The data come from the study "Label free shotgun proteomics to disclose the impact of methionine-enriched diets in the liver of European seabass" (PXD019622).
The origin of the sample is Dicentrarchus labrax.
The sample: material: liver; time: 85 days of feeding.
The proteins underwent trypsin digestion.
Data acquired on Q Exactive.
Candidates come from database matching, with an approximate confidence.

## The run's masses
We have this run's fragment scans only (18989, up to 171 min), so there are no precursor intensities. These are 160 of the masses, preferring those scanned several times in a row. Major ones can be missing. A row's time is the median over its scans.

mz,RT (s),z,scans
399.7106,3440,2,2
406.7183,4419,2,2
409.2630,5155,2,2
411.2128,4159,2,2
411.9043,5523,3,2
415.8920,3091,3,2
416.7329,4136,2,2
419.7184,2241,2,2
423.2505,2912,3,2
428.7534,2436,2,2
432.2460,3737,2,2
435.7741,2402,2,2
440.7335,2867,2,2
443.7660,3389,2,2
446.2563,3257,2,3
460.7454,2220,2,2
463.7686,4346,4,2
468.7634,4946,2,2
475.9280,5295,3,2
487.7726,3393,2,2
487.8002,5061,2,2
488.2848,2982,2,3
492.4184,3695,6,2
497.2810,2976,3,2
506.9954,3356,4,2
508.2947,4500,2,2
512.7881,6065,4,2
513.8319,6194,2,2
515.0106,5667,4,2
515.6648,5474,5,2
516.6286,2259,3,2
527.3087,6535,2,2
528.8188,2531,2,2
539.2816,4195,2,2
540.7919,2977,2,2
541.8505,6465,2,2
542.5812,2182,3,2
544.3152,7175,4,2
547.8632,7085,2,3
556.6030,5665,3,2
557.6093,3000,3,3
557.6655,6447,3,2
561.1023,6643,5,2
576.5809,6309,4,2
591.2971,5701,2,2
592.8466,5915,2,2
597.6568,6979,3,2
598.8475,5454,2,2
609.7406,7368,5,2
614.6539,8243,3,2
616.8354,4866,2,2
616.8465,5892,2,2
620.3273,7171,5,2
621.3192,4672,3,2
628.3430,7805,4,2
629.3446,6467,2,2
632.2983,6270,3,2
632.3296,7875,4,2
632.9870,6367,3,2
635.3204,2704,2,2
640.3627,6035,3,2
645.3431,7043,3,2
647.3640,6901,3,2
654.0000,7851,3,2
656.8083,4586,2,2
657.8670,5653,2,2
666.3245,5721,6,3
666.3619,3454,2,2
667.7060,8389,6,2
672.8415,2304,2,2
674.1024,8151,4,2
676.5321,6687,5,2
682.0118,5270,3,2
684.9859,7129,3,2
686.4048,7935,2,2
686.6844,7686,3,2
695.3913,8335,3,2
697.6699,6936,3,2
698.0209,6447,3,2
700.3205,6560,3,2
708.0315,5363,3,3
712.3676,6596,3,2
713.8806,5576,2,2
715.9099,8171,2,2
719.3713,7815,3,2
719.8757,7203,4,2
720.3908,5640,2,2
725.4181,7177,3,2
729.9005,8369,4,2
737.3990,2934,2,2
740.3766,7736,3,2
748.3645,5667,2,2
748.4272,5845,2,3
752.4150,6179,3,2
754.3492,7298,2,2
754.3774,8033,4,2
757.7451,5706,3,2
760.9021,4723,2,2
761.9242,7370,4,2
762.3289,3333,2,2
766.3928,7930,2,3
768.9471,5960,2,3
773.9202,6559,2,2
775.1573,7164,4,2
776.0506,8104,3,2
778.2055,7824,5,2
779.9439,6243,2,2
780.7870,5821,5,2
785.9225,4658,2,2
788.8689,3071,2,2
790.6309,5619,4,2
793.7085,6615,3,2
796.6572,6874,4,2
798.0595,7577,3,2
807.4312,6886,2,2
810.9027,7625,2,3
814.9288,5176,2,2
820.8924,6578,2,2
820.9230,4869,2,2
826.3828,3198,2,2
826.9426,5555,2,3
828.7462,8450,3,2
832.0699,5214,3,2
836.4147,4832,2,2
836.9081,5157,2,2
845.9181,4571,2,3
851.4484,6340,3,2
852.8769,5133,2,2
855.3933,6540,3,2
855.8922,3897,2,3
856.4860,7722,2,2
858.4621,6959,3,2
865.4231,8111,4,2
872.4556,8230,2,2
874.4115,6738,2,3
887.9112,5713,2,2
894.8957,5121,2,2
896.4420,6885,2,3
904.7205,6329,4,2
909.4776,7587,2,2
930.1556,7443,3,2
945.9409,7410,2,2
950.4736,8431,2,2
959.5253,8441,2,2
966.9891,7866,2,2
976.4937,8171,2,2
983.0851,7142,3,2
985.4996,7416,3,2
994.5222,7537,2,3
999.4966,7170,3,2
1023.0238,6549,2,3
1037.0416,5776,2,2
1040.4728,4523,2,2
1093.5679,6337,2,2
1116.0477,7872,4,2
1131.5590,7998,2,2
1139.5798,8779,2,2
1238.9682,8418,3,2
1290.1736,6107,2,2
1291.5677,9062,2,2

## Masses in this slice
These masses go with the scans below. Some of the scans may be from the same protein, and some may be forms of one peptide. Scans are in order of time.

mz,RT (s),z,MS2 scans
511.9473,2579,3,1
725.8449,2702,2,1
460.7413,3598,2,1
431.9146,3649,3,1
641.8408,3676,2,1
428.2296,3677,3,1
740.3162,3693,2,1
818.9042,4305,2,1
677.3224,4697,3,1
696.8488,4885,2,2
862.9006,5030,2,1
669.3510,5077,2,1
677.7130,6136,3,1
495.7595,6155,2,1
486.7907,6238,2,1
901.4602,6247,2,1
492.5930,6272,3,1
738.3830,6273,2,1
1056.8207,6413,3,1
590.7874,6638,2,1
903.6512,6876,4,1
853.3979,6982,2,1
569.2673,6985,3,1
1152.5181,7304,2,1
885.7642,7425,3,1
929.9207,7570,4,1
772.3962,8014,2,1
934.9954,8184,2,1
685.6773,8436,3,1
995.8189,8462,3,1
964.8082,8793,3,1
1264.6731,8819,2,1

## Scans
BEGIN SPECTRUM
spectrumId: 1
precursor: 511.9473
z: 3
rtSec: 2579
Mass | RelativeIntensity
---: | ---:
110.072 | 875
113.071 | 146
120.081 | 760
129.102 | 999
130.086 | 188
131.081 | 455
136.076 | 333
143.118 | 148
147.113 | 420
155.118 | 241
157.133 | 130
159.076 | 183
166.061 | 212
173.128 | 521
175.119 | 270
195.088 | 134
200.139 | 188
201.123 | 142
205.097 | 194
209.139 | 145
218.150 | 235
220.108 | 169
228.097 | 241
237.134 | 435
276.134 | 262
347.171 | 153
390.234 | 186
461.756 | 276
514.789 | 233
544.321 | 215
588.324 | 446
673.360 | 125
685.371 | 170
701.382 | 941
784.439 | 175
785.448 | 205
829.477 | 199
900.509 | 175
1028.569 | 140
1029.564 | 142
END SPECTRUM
Candidate: ASSIFGAAKPVDTAAK - 0.99
From: Eukaryotic translation initiation factor 4B (EIF4BB, E6ZFG9)
Interpreted peaks:
120.081,imm(F)
129.102,y1-H2O
130.086,y1-NH3
131.081,a2
147.113,y1
159.076,b2
200.139,y2-H2O
201.123,y2-NH3
205.097,int. FG
218.150,y2
228.097,b3-H2O
276.134,int. FGA
347.171,int. FGAA
390.234,y4
514.789,y11++
588.324,y12++
701.382,y7
829.477,y8
900.509,y9
1028.569,y11
1029.564,b11

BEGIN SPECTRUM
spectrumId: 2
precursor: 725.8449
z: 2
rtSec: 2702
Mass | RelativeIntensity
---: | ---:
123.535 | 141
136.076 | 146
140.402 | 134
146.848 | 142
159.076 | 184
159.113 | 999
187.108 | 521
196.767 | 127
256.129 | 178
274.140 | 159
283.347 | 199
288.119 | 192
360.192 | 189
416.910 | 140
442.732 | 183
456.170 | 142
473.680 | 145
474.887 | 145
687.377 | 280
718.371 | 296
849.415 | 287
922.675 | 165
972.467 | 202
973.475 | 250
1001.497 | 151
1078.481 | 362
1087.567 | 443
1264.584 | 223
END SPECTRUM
Candidate: SVSVDNMSADQVAK - 0.90
From: NADH dehydrogenase [ubiquinone] 1 alpha subcomplex subunit 2 (ndufa2, A0A8P4GIL4)
Interpreted peaks:
159.076,int. SA
159.113,a2
187.108,b2
256.129,b3-H2O
274.140,b3
718.371,y7
849.415,y8
1078.481,y10
1264.584,y12

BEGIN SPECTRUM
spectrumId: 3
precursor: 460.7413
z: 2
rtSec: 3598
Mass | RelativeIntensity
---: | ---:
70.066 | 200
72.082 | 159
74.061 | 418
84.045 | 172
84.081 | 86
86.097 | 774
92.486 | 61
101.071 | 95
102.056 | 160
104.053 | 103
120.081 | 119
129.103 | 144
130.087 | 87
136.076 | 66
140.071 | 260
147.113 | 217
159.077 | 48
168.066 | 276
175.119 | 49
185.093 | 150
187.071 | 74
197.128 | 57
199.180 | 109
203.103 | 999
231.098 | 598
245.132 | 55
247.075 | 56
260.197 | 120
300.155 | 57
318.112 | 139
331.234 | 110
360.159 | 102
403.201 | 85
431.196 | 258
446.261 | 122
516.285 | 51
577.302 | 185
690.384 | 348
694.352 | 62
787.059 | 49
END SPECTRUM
Candidate: TELMDAIK - 0.99
From: 26S proteasome non-ATPase regulatory subunit 6 (psmd6, A0A8C4I8H1)
Interpreted peaks:
74.061,a1
84.045,imm(E-H2O)
84.081,imm(K-NH3)
86.097,imm(L/I)
102.056,imm(E)
104.053,imm(M)
129.103,y1-H2O
130.087,y1-NH3
147.113,y1
159.077,int. DA-CO
187.071,int. DA
203.103,a2
231.098,b2
245.132,int. LM
247.075,int. MD
260.197,y2
300.155,int. DAI
318.112,int. MDA
331.234,y3
360.159,int. LMD
431.196,int. LMDA
446.261,y4
577.302,y5
690.384,y6

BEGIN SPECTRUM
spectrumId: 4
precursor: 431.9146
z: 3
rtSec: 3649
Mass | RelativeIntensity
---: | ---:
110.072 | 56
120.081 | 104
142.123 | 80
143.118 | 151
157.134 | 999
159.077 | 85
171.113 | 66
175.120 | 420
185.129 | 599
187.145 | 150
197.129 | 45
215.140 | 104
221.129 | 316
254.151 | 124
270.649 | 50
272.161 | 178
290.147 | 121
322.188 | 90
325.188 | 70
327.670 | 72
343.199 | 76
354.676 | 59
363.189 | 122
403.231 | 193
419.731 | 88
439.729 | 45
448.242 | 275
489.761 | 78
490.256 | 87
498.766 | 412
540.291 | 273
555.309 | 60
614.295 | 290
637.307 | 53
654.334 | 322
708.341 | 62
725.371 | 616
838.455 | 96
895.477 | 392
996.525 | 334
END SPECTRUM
Candidate: IAITGLANHLDR - 0.99
From: Vigilin (hdlbpa, A0A8C4IMB9)
Interpreted peaks:
110.072,imm(H)
143.118,int. GL-CO
157.134,a2
159.077,int. TG
171.113,int. GL
175.120,y1
185.129,b2
187.145,int. IT-CO
197.129,int. IT-H2O
215.140,int. IT
254.151,int. ITG-H2O
270.649,y4++
272.161,int. ITG
290.147,y2
327.670,y5++
343.199,int. AITG
354.676,y6-NH3++
363.189,y6++
403.231,y3
419.731,y7++
439.729,y8-NH3++
448.242,y8++
489.761,y9-H2O++
490.256,y9-NH3++
498.766,y9++
540.291,y4
555.309,y10++
637.307,y5-NH3
654.334,y5
708.341,y6-NH3
725.371,y6
838.455,y7
895.477,y8
996.525,y9

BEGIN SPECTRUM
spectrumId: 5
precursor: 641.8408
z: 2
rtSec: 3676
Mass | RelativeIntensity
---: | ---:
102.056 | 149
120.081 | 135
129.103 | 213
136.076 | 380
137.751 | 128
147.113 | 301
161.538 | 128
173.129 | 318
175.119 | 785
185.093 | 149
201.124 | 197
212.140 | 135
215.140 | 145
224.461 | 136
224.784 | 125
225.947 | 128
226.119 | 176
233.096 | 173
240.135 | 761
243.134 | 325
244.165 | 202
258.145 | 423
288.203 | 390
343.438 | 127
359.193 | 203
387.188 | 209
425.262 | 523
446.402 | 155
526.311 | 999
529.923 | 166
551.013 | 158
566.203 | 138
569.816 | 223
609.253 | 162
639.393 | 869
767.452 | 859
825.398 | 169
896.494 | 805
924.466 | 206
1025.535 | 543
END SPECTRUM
Candidate: GSLEEQLTHIR - 0.99
From: Epidermal growth factor receptor pathway substrate 15 (A0A8C4IVS3)
Interpreted peaks:
102.056,imm(E)
173.129,int. SL-CO
175.119,y1
201.124,int. SL
215.140,int. LT
240.135,b3-H2O
243.134,int. LE
258.145,b3
288.203,y2
359.193,a4
387.188,b4
425.262,y3
526.311,y4
569.816,y9++
639.393,y5
767.452,y6
896.494,y7
1025.535,y8

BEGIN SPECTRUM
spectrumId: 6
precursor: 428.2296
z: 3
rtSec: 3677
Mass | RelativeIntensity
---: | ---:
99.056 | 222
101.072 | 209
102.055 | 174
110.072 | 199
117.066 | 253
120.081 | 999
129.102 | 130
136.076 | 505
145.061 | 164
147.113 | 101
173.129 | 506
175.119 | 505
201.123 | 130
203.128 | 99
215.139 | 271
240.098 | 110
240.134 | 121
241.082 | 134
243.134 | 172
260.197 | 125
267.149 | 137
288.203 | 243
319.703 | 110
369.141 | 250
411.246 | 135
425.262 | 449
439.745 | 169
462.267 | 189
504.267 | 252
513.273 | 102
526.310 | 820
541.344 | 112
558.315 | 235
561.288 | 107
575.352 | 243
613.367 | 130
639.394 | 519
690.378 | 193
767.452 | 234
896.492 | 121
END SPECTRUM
Same neutral mass as scan 5, at another charge and at about the same time. The peaks in common include scan 5's y1, y2, y3, y4, y5, y6 and y7.
Candidate: GSLEEQLTHIR - 0.99
From: Epidermal growth factor receptor pathway substrate 15 (A0A8C4IVS3)
Interpreted peaks:
101.072,imm(Q)
102.055,imm(E)
110.072,imm(H)
117.066,a2
145.061,b2
173.129,int. SL-CO
175.119,y1
201.123,int. SL
215.139,int. LT
240.134,b3-H2O
243.134,int. LE
288.203,y2
425.262,y3
439.745,y7-H2O++
504.267,y8-H2O++
513.273,y8++
526.310,y4
639.394,y5
767.452,y6
896.492,y7

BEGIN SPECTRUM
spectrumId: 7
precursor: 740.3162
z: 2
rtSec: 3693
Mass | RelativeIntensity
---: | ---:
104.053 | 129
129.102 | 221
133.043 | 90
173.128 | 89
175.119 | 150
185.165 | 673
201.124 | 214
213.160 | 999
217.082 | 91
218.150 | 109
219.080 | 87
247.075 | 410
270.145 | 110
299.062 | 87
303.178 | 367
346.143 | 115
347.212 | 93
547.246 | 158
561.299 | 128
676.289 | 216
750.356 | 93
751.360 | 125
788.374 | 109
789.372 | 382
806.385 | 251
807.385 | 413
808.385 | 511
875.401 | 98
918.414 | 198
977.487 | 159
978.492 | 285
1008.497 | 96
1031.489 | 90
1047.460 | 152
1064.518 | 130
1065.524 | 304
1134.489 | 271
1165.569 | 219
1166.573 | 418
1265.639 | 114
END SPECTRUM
Candidate: MDVSEELEEDQR - 0.99
From: Translocation protein SEC63 homolog (sec63, A0A8C4DXC7)
Interpreted peaks:
104.053,imm(M)
175.119,y1
219.080,a2
247.075,b2
303.178,y2
346.143,b3
547.246,y4
676.289,y5
789.372,y6
918.414,y7
1047.460,y8
1134.489,y9

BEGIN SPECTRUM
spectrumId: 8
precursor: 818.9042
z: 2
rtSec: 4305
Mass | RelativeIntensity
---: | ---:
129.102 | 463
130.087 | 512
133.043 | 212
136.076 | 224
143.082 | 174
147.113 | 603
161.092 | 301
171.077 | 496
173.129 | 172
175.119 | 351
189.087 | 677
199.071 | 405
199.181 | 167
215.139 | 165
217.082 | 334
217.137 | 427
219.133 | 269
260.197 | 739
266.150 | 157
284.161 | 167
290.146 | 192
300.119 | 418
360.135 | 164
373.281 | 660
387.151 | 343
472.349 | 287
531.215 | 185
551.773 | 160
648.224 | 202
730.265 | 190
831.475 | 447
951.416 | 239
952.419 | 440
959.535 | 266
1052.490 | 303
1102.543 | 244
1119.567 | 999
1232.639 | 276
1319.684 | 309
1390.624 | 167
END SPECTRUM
Candidate: unassigned

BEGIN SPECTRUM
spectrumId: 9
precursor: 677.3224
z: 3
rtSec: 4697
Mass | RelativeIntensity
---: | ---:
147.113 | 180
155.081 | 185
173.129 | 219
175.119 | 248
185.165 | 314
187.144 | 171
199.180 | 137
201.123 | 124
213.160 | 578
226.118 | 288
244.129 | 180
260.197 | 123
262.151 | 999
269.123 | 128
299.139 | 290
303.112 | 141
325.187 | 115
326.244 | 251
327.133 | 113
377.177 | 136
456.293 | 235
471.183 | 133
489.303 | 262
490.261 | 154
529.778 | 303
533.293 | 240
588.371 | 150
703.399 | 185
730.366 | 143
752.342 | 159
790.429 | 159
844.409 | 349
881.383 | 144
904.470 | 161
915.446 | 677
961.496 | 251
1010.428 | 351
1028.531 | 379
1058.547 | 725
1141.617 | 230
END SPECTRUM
Candidate: YYTELC[Carbamidomethyl]AAPGNSDVTQLK - 0.99
From: Phosphoglucomutase 2 (pgm2, A0A8C4IV70)
Interpreted peaks:
147.113,y1
226.118,int. APG
260.197,y2
269.123,int. PGN
299.139,a2
303.112,int. C[Carbamidomethyl]AA
327.133,b2
471.183,int. PGNSD
489.303,y4
529.778,y10++
588.371,y5
703.399,y6
790.429,y7
904.470,y8
961.496,y9
1058.547,y10
Likely interfering peptide: LVILANNC[Carbamidomethyl]PALR, charge 2, m/z 677.39; its peaks: y1 175.119, b2 213.160, b3 326.244, y4 456.293, y6 730.366, y7 844.409, y8 915.446, y9 1028.531, y10 1141.617

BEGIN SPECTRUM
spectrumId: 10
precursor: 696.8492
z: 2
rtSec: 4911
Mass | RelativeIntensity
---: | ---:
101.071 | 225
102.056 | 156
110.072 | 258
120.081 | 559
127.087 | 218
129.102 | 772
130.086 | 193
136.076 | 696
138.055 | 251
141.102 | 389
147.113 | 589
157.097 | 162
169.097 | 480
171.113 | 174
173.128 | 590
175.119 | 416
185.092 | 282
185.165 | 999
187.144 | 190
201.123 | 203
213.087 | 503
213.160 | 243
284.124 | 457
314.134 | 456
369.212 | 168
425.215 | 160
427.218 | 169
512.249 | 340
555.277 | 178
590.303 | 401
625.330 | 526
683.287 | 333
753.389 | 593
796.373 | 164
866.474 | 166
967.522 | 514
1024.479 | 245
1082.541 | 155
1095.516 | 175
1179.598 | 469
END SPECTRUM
Candidate: no reliable match

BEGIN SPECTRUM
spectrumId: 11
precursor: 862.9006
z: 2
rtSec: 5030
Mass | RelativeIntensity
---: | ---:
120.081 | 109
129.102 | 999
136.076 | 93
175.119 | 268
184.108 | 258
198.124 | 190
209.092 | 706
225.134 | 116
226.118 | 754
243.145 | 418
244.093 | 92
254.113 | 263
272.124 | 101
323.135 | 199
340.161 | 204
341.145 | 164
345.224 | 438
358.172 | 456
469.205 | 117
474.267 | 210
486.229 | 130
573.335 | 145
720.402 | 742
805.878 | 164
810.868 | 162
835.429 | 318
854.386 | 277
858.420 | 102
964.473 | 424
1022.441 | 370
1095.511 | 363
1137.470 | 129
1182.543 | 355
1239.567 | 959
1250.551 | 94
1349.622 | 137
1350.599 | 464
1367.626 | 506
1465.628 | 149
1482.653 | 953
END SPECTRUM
Candidate: NKDQGSMEDFVEGLR - 0.99
From: EF-hand domain-containing protein (zgc:153867, A0A8P4KNU3)
Interpreted peaks:
120.081,imm(F)
175.119,y1
225.134,b2-H2O
226.118,b2-NH3
243.145,b2
244.093,int. DQ
340.161,b3-H2O
341.145,b3-NH3
345.224,y3
358.172,b3
469.205,b4-NH3
474.267,y4
486.229,b4
573.335,y5
720.402,y6
805.878,y14++
835.429,y7
854.386,prec-NH3++
964.473,y8
1095.511,y9
1182.543,y10
1239.567,y11
1349.622,y12-H2O
1350.599,y12-NH3
1367.626,y12
1465.628,y13-NH3
1482.653,y13

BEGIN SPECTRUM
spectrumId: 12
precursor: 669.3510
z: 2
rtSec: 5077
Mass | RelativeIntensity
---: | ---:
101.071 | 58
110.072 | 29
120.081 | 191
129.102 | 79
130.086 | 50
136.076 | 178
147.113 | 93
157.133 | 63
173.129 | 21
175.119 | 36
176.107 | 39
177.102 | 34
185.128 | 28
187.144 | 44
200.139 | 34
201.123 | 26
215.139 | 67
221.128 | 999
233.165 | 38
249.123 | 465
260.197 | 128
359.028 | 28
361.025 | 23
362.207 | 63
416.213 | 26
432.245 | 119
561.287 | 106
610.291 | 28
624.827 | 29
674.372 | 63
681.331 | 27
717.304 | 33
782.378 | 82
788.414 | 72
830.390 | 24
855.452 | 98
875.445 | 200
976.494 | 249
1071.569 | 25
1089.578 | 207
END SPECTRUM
Candidate: TFLTSNIEGDIK - 0.99
From: Glutathione peroxidase (A0A8P4G275)
Interpreted peaks:
120.081,imm(F)
129.102,y1-H2O
130.086,y1-NH3
147.113,y1
187.144,int. LT-CO
215.139,int. LT
221.128,a2
249.123,b2
260.197,y2
362.207,b3
416.213,int. LTSN
432.245,y4
561.287,y5
674.372,y6
788.414,y7
875.445,y8
976.494,y9
1071.569,y10-H2O
1089.578,y10

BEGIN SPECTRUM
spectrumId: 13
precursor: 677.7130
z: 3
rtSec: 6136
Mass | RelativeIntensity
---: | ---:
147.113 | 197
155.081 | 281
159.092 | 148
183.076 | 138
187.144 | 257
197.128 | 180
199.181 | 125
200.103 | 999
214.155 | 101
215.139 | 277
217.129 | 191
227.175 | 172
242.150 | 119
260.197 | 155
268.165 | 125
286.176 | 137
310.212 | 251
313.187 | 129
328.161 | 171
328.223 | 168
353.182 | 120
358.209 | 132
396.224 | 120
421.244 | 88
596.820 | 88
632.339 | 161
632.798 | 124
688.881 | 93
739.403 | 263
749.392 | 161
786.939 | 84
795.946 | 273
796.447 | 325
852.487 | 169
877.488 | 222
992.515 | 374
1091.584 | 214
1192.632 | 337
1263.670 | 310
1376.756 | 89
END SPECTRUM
Candidate: GAAQILTLATVDKNNNFLK - 0.99
From: UDP-glucuronosyltransferase (LOC127351803, A0A8P4KL29)
Interpreted peaks:
147.113,y1
187.144,int. LT-CO
197.128,int. LT-H2O
199.181,int. IL-CO
200.103,b3
214.155,int. QI-CO
215.139,int. LT
227.175,int. IL
242.150,int. QI
260.197,y2
268.165,int. TLA-H2O
286.176,int. TLA
310.212,int. ILT-H2O
313.187,int. AQI
328.161,b4
328.223,int. ILT
596.820,y10++
632.339,y11++
688.881,y12++
739.403,y13++
749.392,y6
786.939,y14-H2O++
795.946,y14++
796.447,y14++ isotope
852.487,y15++
877.488,y7
992.515,y8
1091.584,y9
1192.632,y10
1263.670,y11
1376.756,y12

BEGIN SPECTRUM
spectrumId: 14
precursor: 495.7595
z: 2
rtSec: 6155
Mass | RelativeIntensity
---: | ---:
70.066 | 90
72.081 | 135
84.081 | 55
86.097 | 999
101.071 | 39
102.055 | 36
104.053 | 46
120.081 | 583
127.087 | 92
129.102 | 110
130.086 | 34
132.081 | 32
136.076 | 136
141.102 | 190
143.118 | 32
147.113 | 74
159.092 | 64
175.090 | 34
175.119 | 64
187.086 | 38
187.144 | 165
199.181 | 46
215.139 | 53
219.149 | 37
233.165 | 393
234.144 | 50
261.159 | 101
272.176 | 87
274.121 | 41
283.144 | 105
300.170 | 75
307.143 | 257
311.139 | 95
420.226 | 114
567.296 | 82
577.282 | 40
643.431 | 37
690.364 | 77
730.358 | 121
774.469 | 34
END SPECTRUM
Candidate: LFYFLC[Carbamidomethyl]K - 0.99
From: F-box only protein 6 (LOC127377121, A0A8C4EQF6)
Interpreted peaks:
84.081,imm(K-NH3)
86.097,imm(L/I)
120.081,imm(F)
129.102,y1-H2O
130.086,y1-NH3
136.076,imm(Y)
147.113,y1
233.165,a2
261.159,b2
274.121,int. LC[Carbamidomethyl]
283.144,int. FY-CO
307.143,y2
311.139,int. FY
420.226,y3
567.296,y4
730.358,y5

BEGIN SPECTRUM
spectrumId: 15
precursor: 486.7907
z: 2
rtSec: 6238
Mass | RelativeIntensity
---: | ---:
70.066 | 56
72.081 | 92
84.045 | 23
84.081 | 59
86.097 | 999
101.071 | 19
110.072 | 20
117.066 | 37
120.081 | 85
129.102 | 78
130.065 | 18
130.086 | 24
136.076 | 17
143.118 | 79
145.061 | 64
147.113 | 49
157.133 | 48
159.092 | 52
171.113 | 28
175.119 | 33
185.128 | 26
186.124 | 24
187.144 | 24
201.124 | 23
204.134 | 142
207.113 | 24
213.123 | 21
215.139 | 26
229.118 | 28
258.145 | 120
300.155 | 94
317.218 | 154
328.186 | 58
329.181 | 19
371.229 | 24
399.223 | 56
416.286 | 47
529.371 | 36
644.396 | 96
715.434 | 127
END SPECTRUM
Candidate: SGLADLVLGK - 0.99
From: Epidermal growth factor receptor pathway substrate 15 (A0A8C4IVS3)
Interpreted peaks:
72.081,imm(V)
84.081,imm(K-NH3)
86.097,imm(L/I)
117.066,a2
129.102,y1-H2O
130.086,y1-NH3
143.118,int. GL-CO
145.061,b2
147.113,y1
157.133,int. LA-CO
171.113,int. GL
185.128,int. LA
186.124,y2-H2O
201.124,int. DL-CO
204.134,y2
229.118,int. DL
258.145,b3
300.155,int. LAD
317.218,y3
328.186,int. DLV
329.181,b4
399.223,int. ADLV
416.286,y4
529.371,y5
644.396,y6
715.434,y7

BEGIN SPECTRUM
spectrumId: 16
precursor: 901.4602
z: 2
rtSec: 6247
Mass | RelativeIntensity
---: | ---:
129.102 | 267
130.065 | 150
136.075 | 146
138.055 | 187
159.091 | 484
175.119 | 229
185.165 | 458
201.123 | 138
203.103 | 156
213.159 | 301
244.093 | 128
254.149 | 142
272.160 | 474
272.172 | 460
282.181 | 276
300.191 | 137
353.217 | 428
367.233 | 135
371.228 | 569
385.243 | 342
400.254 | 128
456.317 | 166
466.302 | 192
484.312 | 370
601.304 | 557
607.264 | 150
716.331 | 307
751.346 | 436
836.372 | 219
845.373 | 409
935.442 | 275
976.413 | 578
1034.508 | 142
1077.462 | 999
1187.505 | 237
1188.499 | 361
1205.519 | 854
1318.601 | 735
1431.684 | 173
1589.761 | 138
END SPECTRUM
Candidate: VISALLQTMEDQSNPR - 0.99
From: Importin-5 (kpnb3, A0A8C4IUE8)
Interpreted peaks:
175.119,y1
185.165,a2
201.123,int. IS
213.159,b2
244.093,int. DQ
254.149,int. ISA-H2O
272.160,int. ISA
272.172,y2
282.181,b3-H2O
300.191,b3
353.217,b4-H2O
371.228,b4
385.243,int. ISAL
456.317,a5
466.302,b5-H2O
484.312,b5
601.304,y5
716.331,y6
845.373,y7
976.413,y8
1077.462,y9
1187.505,y10-H2O
1188.499,y10-NH3
1205.519,y10
1318.601,y11
1431.684,y12
1589.761,y14

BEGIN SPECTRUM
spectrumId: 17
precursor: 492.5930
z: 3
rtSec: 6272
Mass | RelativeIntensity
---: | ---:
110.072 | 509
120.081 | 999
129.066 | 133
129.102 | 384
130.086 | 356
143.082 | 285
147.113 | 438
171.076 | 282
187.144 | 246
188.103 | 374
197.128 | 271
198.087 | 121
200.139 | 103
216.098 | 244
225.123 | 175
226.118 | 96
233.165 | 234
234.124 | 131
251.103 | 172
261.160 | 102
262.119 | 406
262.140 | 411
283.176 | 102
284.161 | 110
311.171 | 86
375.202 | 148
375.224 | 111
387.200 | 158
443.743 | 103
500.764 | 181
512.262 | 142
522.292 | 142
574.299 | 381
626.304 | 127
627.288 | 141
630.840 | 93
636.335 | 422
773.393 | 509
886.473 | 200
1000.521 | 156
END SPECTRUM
Candidate: NTLFNLHNFLDK - 0.99
From: Phosphatidylinositol-binding clathrin assembly protein (si:ch211-200p22.4, A0A8C4DA06)
Interpreted peaks:
110.072,imm(H)
120.081,imm(F)
129.102,y1-H2O
130.086,y1-NH3
147.113,y1
188.103,a2
198.087,b2-H2O
216.098,b2
233.165,int. LF-CO
234.124,int. FN-CO
261.160,int. LF
262.119,int. FN
262.140,y2
311.171,b3-H2O
375.202,int. LFN
375.224,y3
387.200,y6++
443.743,y7++
500.764,y8++
512.262,int. FNLH
522.292,y4
574.299,y9++
630.840,y10++
636.335,y5
773.393,y6
886.473,y7
1000.521,y8

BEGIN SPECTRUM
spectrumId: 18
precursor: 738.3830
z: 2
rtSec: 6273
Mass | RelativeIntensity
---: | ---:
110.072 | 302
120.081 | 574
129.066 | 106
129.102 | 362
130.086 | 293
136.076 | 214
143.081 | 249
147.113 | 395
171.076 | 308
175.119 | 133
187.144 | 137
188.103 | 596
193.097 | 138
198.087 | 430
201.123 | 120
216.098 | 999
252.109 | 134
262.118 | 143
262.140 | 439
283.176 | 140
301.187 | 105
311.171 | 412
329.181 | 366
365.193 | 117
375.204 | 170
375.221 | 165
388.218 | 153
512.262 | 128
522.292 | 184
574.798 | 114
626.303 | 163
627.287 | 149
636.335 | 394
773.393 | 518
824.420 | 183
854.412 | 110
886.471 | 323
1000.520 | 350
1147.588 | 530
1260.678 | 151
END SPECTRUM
Same neutral mass as scan 17, in a different charge state and at about the same time. The peaks in common include that scan's y1, y2, y3, y4, y5, y6, y7 and y8.
Candidate: NTLFNLHNFLDK - 0.99
From: Phosphatidylinositol-binding clathrin assembly protein (si:ch211-200p22.4, A0A8C4DA06)
Interpreted peaks:
110.072,imm(H)
120.081,imm(F)
129.102,y1-H2O
130.086,y1-NH3
147.113,y1
188.103,a2
198.087,b2-H2O
216.098,b2
252.109,int. HN
262.118,int. FN
262.140,y2
301.187,a3
311.171,b3-H2O
329.181,b3
365.193,int. NLH
375.204,int. LFN
375.221,y3
512.262,int. FNLH
522.292,y4
636.335,y5
773.393,y6
886.471,y7
1000.520,y8
1147.588,y9
1260.678,y10

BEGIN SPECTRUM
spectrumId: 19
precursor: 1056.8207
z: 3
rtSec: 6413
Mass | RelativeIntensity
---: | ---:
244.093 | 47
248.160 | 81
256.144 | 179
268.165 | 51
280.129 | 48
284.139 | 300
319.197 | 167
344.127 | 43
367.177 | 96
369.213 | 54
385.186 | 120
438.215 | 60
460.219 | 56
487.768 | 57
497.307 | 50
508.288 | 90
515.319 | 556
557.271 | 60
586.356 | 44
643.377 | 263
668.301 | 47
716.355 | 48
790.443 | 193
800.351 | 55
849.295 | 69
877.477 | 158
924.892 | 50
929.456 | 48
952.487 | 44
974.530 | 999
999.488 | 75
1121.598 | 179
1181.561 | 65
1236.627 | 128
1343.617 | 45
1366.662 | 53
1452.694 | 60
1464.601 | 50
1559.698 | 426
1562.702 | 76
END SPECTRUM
Candidate: EAPWTTANEKAPDMSSSEDFPSFGAPVATK - 0.90
From: Vigilin (hdlbpa, A0A8C4IMB9)
Interpreted peaks:
244.093,int. NE
248.160,y2
256.144,int. PW-CO
268.165,int. APV
280.129,b3-H2O
284.139,int. PW
319.197,y3
344.127,int. PDM
367.177,int. PWT-H2O
369.213,int. PVAT
385.186,int. PWT
460.219,int. WTTA
487.768,y10++
497.307,y5-H2O
515.319,y5
557.271,int. PWTTA
586.356,y6
643.377,y7
668.301,b6-H2O
790.443,y8
877.477,y9
974.530,y10
1121.598,y11
1181.561,b11-H2O
1236.627,y12
1452.694,y14

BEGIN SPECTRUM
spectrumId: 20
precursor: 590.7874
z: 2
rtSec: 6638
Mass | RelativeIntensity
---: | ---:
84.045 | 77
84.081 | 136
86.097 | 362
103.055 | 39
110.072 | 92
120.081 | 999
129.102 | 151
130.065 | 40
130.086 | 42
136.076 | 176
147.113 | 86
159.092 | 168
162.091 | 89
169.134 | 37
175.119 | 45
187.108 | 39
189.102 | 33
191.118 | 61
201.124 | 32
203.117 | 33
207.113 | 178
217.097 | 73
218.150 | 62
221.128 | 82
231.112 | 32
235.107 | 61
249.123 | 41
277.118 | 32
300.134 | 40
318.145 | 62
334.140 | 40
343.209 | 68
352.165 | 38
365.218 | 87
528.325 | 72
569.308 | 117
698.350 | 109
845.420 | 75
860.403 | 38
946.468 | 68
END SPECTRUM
Candidate: FSTFEGFFAK - 0.99
From: Prostaglandin E synthase 2 (ptgesl, A0A8P4KF70)
Interpreted peaks:
84.045,imm(E-H2O)
84.081,imm(K-NH3)
120.081,imm(F)
129.102,y1-H2O
130.086,y1-NH3
147.113,y1
201.124,y2-NH3
207.113,a2
217.097,b2-H2O
218.150,y2
221.128,int. TF-CO
231.112,int. TF-H2O
235.107,b2
249.123,int. TF
277.118,int. FE
318.145,b3-H2O
334.140,int. FEG
352.165,int. GFF
365.218,y3
569.308,y5
698.350,y6
845.420,y7
946.468,y8

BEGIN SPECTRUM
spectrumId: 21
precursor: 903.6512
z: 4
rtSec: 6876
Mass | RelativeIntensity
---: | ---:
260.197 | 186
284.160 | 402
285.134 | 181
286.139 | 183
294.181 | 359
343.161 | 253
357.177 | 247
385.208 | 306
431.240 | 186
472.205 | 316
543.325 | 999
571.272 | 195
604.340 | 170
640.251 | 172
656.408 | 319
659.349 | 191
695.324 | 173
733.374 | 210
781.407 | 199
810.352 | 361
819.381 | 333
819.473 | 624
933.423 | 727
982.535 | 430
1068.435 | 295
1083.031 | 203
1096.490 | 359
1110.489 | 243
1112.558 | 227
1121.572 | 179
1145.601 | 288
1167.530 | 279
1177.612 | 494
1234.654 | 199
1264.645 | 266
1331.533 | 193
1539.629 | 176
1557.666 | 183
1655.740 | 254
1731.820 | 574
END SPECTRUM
Candidate: SPVPPLEEEDEEFDDTKVC[Carbamidomethyl]LDAYNC[Carbamidomethyl]DLHFK - 0.90
From: Heterogeneous nuclear ribonucleoprotein U (hnrnpub, A0A8C4DD42)
Interpreted peaks:
284.160,b3
294.181,y2
431.240,y3
659.349,y5
695.324,int. PPLEEE
819.381,y6
933.423,y7
1096.490,y8
1167.530,y9

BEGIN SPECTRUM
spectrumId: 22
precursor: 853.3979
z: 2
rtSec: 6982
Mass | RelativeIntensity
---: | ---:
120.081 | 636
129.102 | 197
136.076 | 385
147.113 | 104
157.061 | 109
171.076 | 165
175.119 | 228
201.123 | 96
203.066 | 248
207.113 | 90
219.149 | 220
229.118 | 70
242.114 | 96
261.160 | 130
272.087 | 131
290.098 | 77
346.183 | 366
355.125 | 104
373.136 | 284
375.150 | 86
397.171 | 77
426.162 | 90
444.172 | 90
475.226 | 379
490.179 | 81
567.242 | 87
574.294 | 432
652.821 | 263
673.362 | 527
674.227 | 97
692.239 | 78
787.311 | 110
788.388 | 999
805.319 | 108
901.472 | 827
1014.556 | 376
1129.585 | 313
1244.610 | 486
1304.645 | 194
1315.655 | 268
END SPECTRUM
Candidate: SDSTADDLIDVVEGNR - 0.99
From: Developmentally-regulated GTP-binding protein 1 (drg1, A0A8C4H4C9)
Interpreted peaks:
175.119,y1
201.123,int. DL-CO
203.066,b2
229.118,int. DL
272.087,b3-H2O
290.098,b3
346.183,y3
373.136,b4-H2O
375.150,int. DSTA
444.172,b5-H2O
475.226,y4
574.294,y5
673.362,y6
674.227,b7-H2O
692.239,b7
787.311,b8-H2O
788.388,y7
805.319,b8
901.472,y8
1014.556,y9
1129.585,y10
1244.610,y11
1315.655,y12

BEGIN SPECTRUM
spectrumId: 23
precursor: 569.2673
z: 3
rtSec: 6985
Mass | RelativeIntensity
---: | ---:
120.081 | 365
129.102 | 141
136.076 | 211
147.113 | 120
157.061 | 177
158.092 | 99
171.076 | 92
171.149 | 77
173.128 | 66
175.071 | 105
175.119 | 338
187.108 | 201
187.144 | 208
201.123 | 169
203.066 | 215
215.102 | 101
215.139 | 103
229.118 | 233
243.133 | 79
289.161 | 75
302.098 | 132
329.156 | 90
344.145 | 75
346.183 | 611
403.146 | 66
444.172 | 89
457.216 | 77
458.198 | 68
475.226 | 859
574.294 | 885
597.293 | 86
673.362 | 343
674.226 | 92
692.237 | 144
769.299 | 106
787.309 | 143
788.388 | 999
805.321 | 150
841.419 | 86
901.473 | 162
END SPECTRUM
Same neutral mass as scan 22, at another charge and at about the same time. Shared peaks include that scan's b8, y1, y3, y4, y5, y6, y7 and y8.
Candidate: SDSTADDLIDVVEGNR - 0.99
From: Developmentally-regulated GTP-binding protein 1 (drg1, A0A8C4H4C9)
Interpreted peaks:
158.092,y1-NH3
175.071,a2
175.119,y1
187.108,int. DV-CO
201.123,int. DL-CO
203.066,b2
215.102,int. DV
229.118,int. DL
289.161,y2
302.098,int. ADD
329.156,y3-NH3
344.145,int. DDL
346.183,y3
403.146,int. TADD
444.172,b5-H2O
457.216,y4-H2O
458.198,y4-NH3
475.226,y4
574.294,y5
673.362,y6
674.226,b7-H2O
692.237,b7
787.309,b8-H2O
788.388,y7
805.321,b8
901.473,y8

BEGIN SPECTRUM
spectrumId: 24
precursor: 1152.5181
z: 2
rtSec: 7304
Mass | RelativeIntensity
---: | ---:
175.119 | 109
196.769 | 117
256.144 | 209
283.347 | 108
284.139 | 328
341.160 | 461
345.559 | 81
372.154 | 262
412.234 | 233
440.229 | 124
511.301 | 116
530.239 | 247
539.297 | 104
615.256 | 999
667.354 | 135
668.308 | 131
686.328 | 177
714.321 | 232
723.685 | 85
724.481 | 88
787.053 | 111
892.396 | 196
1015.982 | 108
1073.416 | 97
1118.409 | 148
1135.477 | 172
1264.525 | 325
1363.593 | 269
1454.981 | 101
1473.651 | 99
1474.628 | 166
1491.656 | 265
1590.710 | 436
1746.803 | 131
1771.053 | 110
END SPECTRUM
Candidate: [Gln->pyro-Glu]-QYPWGVVQVENESHC[Carbamidomethyl]DFVK - 0.99
From: Septin (A0A8P4KTQ7)
Interpreted peaks:
256.144,int. PW-CO
284.139,int. PW
341.160,int. PWG
372.154,b3
440.229,int. PWGV
539.297,int. PWGVV
615.256,b5
667.354,int. PWGVVQ
668.308,y5
686.328,a6
714.321,b6
892.396,y7
1135.477,y9
1264.525,y10
1363.593,y11
1473.651,y12-H2O
1474.628,y12-NH3
1491.656,y12
1590.710,y13
1746.803,y15

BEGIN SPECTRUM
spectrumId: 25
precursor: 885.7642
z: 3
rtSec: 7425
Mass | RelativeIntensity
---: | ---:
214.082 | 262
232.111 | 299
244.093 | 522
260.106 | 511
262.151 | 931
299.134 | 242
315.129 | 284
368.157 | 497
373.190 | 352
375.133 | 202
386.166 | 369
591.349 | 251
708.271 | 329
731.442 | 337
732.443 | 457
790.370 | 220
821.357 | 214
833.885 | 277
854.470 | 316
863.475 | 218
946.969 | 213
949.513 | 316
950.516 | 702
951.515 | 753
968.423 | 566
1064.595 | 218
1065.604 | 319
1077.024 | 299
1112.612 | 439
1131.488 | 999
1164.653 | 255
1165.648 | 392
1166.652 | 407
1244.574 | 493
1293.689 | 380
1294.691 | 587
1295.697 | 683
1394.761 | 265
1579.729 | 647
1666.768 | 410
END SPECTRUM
Candidate: no peptide assigned

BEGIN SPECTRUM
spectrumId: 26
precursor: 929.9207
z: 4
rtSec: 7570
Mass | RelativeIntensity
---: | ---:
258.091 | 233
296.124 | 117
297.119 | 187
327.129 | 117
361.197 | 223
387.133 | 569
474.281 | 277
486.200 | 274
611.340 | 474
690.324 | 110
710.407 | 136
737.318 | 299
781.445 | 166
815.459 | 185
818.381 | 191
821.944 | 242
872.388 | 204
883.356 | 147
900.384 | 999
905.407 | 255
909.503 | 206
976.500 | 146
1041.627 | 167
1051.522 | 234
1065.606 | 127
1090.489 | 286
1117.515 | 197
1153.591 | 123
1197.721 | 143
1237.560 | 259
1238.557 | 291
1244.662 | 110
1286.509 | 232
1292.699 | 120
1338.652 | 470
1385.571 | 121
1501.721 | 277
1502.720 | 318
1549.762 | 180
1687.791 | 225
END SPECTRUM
Candidate: LHQDQDYPC[Carbamidomethyl]EVVGSWNTWYGEQDQAVHLWR - 0.90
From: Nipsnap homolog 1 (C. elegans) (A0A8C4F6L0)
Interpreted peaks:
258.091,int. PC[Carbamidomethyl]
361.197,y2
387.133,int. PC[Carbamidomethyl]E
474.281,y3
486.200,int. PC[Carbamidomethyl]EV
611.340,y4
710.407,y5
737.318,b6
781.445,y6
872.388,a7
883.356,b7-NH3
900.384,b7
909.503,y7
1286.509,b10
1338.652,y11
1385.571,b11
1501.721,y12
1502.720,y12 isotope
1687.791,y13

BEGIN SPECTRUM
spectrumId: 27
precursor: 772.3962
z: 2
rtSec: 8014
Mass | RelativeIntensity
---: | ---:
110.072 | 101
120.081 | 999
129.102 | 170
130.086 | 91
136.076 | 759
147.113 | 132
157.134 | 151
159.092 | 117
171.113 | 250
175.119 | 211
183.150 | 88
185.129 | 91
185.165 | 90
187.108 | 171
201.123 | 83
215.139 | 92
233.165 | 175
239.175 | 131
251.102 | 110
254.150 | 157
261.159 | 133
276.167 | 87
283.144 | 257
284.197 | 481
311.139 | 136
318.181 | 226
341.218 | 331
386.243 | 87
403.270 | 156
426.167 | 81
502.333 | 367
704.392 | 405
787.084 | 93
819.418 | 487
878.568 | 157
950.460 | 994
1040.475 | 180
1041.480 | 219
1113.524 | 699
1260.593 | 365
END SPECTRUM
Candidate: IGLFYMDSDLITR - 0.99
From: 26S proteasome non-ATPase regulatory subunit 6 (psmd6, A0A8C4I8H1)
Interpreted peaks:
120.081,imm(F)
136.076,imm(Y)
171.113,b2
175.119,y1
215.139,int. IT
233.165,int. LF-CO
261.159,int. LF
276.167,y2
283.144,int. FY-CO
284.197,b3
311.139,int. FY
318.181,int. GLF
502.333,y4
704.392,y6
819.418,y7
950.460,y8
1113.524,y9
1260.593,y10

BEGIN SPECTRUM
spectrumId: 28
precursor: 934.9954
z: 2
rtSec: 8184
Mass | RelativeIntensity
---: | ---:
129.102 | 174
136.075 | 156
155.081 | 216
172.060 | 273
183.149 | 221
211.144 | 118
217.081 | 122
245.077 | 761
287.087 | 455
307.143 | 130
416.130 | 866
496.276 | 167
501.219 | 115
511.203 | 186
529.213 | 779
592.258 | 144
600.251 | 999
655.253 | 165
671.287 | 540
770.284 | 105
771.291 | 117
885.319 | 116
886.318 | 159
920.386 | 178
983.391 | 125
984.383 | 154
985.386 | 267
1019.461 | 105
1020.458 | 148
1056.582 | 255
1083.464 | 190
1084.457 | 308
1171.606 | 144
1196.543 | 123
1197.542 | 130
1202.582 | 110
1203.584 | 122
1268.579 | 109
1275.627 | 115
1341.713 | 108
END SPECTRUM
Candidate: GPYPIGIDPIWNIATNK - 0.90
From: V-type proton ATPase subunit a (atp6v0a1a, A0A8C4NTL9)
Interpreted peaks:
129.102,y1-H2O
136.075,imm(Y)
155.081,b2
1056.582,y9
1171.606,y10
1341.713,y12

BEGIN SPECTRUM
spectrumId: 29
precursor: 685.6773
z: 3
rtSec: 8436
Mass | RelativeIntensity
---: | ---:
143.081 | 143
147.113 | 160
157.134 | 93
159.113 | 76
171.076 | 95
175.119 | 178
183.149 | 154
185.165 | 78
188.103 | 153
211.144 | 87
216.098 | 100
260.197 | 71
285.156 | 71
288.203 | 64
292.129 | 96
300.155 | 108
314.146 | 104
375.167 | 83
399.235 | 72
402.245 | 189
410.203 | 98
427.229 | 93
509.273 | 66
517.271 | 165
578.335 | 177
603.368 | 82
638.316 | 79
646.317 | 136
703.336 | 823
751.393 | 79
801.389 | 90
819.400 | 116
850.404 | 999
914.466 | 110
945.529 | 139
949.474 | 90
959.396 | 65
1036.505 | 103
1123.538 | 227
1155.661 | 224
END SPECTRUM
Candidate: AANGIYQTLSSVFGEDNIR - 0.99
From: BRI3-binding protein (bri3bp, A0A8C4GU39)
Interpreted peaks:
143.081,b2
175.119,y1
285.156,int. NGI
288.203,y2
292.129,int. YQ
314.146,b4
399.235,a5
402.245,y3
410.203,b5-NH3
427.229,b5
517.271,y4
638.316,y17+++
646.317,y5
703.336,y6
801.389,b8-H2O
819.400,b8
850.404,y7
914.466,b9-H2O
949.474,y8
1036.505,y9
1123.538,y10

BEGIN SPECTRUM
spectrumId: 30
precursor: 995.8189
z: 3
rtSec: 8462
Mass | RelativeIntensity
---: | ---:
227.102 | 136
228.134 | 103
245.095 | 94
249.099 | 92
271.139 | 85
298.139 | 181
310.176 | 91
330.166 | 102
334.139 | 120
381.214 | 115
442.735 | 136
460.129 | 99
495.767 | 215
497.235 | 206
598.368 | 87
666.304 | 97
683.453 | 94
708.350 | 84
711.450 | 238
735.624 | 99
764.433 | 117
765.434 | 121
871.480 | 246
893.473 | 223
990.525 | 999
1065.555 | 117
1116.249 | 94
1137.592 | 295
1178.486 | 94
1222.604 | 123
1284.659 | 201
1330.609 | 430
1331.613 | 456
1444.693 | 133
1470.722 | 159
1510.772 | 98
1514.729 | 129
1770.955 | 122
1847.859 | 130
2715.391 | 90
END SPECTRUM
Candidate: RTLLNLC[Carbamidomethyl]GGDDDLAGEFFPEAAQIAYK as its M+1 isotope - 0.90
From: Annexin (anxa6, A0A8C4HR28)
Interpreted peaks:
227.102,int. PE
228.134,int. LN
271.139,int. AAQ
298.139,int. PEA
310.176,y2
334.139,int. GEF
381.214,y3
495.767,y9++
497.235,int. PEAAQ
598.368,b5
683.453,a6
711.450,b6
764.433,y7
765.434,y7 isotope
871.480,b7
893.473,y8
990.525,y9
1137.592,y10
1284.659,y11
1330.609,b12
1331.613,b12 isotope
1470.722,y13
1514.729,b14
1847.859,b17

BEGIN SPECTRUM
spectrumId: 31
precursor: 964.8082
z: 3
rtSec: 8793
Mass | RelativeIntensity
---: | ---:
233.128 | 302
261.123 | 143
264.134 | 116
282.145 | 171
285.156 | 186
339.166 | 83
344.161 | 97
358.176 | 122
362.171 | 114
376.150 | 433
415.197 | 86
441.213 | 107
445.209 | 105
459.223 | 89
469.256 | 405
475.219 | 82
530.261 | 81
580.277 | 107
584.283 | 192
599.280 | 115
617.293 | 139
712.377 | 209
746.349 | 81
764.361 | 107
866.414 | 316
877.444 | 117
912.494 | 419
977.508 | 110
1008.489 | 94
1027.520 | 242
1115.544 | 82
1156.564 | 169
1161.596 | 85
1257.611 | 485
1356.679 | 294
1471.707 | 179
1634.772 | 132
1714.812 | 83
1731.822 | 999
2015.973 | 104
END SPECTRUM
Candidate: SPPYTAFLGNLPYDVTEDSIKDFFR - 0.99
From: Eukaryotic translation initiation factor 4B (EIF4BB, E6ZFG9)
Interpreted peaks:
233.128,int. PY-CO
261.123,int. PY
264.134,b3-H2O
282.145,b3
285.156,int. LGN
344.161,int. PYT-H2O
358.176,int. PPY
362.171,int. PYT
376.150,int. PYD
445.209,b4
459.223,int. PPYT
469.256,y3
475.219,int. PYDV
530.261,int. PPYTA
580.277,int. PYTAF
584.283,y4
599.280,b6-H2O
617.293,b6
712.377,y5
746.349,b7-H2O
764.361,b7
866.414,y14++
877.444,b8
912.494,y7
1008.489,y17++
1027.520,y8
1156.564,y9
1161.596,b11
1257.611,y10
1356.679,y11
1471.707,y12
1634.772,y13
1731.822,y14
2015.973,y17

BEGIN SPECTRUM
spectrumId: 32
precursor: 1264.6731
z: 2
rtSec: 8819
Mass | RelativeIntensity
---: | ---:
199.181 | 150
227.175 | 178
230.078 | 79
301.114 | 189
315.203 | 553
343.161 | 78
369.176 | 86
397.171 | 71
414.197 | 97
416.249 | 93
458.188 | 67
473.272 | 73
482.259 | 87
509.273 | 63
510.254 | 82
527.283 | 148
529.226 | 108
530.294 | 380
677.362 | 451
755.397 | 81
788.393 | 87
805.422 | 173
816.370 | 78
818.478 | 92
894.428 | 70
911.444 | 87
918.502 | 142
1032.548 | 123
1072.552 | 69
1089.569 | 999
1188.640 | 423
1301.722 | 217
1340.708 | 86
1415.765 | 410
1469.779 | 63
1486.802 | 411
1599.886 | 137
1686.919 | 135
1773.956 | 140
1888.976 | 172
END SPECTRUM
Candidate: LLANDLDSSLANLVGNLQFGGTPAK - 0.99
From: Phosphatidylinositol-binding clathrin assembly protein (si:ch211-200p22.4, A0A8C4DA06)
Interpreted peaks:
199.181,a2
227.175,b2
230.078,int. ND
301.114,int. AND
315.203,y3
343.161,int. NDL
414.197,int. LAND
416.249,y4
458.188,int. NDLD
473.272,y5
509.273,b5-H2O
510.254,b5-NH3
527.283,b5
530.294,y6
677.362,y7
755.397,b7
788.393,y8-NH3
805.422,y8
911.444,b9-H2O
918.502,y9
1032.548,y10
1072.552,y11-NH3
1089.569,y11
1188.640,y12
1301.722,y13
1340.708,b13
1415.765,y14
1469.779,y15-NH3
1486.802,y15
1599.886,y16
1686.919,y17
1773.956,y18
1888.976,y19

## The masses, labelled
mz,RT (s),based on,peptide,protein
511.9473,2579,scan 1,ASSIFGAAKPVDTAAK,EIF4BB
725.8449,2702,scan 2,SVSVDNMSADQVAK,ndufa2
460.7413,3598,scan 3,TELMDAIK,psmd6
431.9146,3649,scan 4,IAITGLANHLDR,hdlbpa
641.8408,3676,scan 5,GSLEEQLTHIR,Epidermal growth factor receptor pathway substrate 15 (A0A8C4IVS3)
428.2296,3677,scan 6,GSLEEQLTHIR,Epidermal growth factor receptor pathway substrate 15 (A0A8C4IVS3)
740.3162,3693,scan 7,MDVSEELEEDQR,sec63
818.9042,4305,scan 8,unlabelled,-
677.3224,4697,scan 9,YYTELC[Carbamidomethyl]AAPGNSDVTQLK,pgm2
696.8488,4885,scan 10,unlabelled,-
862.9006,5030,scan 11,NKDQGSMEDFVEGLR,EF-hand domain-containing protein (A0A8P4KNU3)
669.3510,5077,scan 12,TFLTSNIEGDIK,Glutathione peroxidase (A0A8P4G275)
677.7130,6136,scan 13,GAAQILTLATVDKNNNFLK,UDP-glucuronosyltransferase (A0A8P4KL29)
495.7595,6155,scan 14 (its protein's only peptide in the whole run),LFYFLC[Carbamidomethyl]K,F-box only protein 6 (A0A8C4EQF6) (rests on one peptide)
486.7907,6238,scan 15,SGLADLVLGK,Epidermal growth factor receptor pathway substrate 15 (A0A8C4IVS3)
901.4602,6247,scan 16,VISALLQTMEDQSNPR,kpnb3
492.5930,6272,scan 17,NTLFNLHNFLDK,si:ch211-200p22.4
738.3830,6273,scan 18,NTLFNLHNFLDK,si:ch211-200p22.4
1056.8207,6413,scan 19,EAPWTTANEKAPDMSSSEDFPSFGAPVATK,hdlbpa
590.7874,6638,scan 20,FSTFEGFFAK,ptgesl
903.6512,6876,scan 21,SPVPPLEEEDEEFDDTKVC[Carbamidomethyl]LDAYNC[Carbamidomethyl]DLHFK,hnrnpub
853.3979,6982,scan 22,SDSTADDLIDVVEGNR,drg1
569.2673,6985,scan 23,SDSTADDLIDVVEGNR,drg1
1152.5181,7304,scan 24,[Gln->pyro-Glu]-QYPWGVVQVENESHC[Carbamidomethyl]DFVK,Septin (A0A8P4KTQ7)
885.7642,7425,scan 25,unlabelled,-
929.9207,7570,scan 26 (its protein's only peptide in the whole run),LHQDQDYPC[Carbamidomethyl]EVVGSWNTWYGEQDQAVHLWR,Nipsnap homolog 1 (C. elegans) (A0A8C4F6L0) (rests on one peptide)
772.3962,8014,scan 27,IGLFYMDSDLITR,psmd6
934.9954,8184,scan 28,GPYPIGIDPIWNIATNK,atp6v0a1a
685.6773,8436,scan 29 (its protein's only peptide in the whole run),AANGIYQTLSSVFGEDNIR,bri3bp (rests on one peptide)
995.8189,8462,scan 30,RTLLNLC[Carbamidomethyl]GGDDDLAGEFFPEAAQIAYK as its M+1 isotope,anxa6
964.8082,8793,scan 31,SPPYTAFLGNLPYDVTEDSIKDFFR,EIF4BB
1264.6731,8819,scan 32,LLANDLDSSLANLVGNLQFGGTPAK,si:ch211-200p22.4

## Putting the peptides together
- Scans 1 and 31: 2 peptides of Eukaryotic translation initiation factor 4B (EIF4BB, E6ZFG9). These scans cover residues 106-130 and 366-381 of its 637 residues.
- Scans 3 and 27: 2 peptides of 26S proteasome non-ATPase regulatory subunit 6 (psmd6, A0A8C4I8H1). These scans cover residues 86-93 and 194-206 of its 436 residues.
- Scans 4 and 19: 2 peptides of Vigilin (hdlbpa, A0A8C4IMB9). These scans cover residues 1015-1026 and 1230-1259 of its 1280 residues.
- Scans 5, 6 and 15: 2 peptides of Epidermal growth factor receptor pathway substrate 15 (A0A8C4IVS3). These scans cover residues 44-53 and 439-449 of its 1034 residues.
- Scans 17, 18 and 32: 2 peptides of Phosphatidylinositol-binding clathrin assembly protein (si:ch211-200p22.4, A0A8C4DA06). These scans cover residues 101-112 and 487-511 of its 626 residues.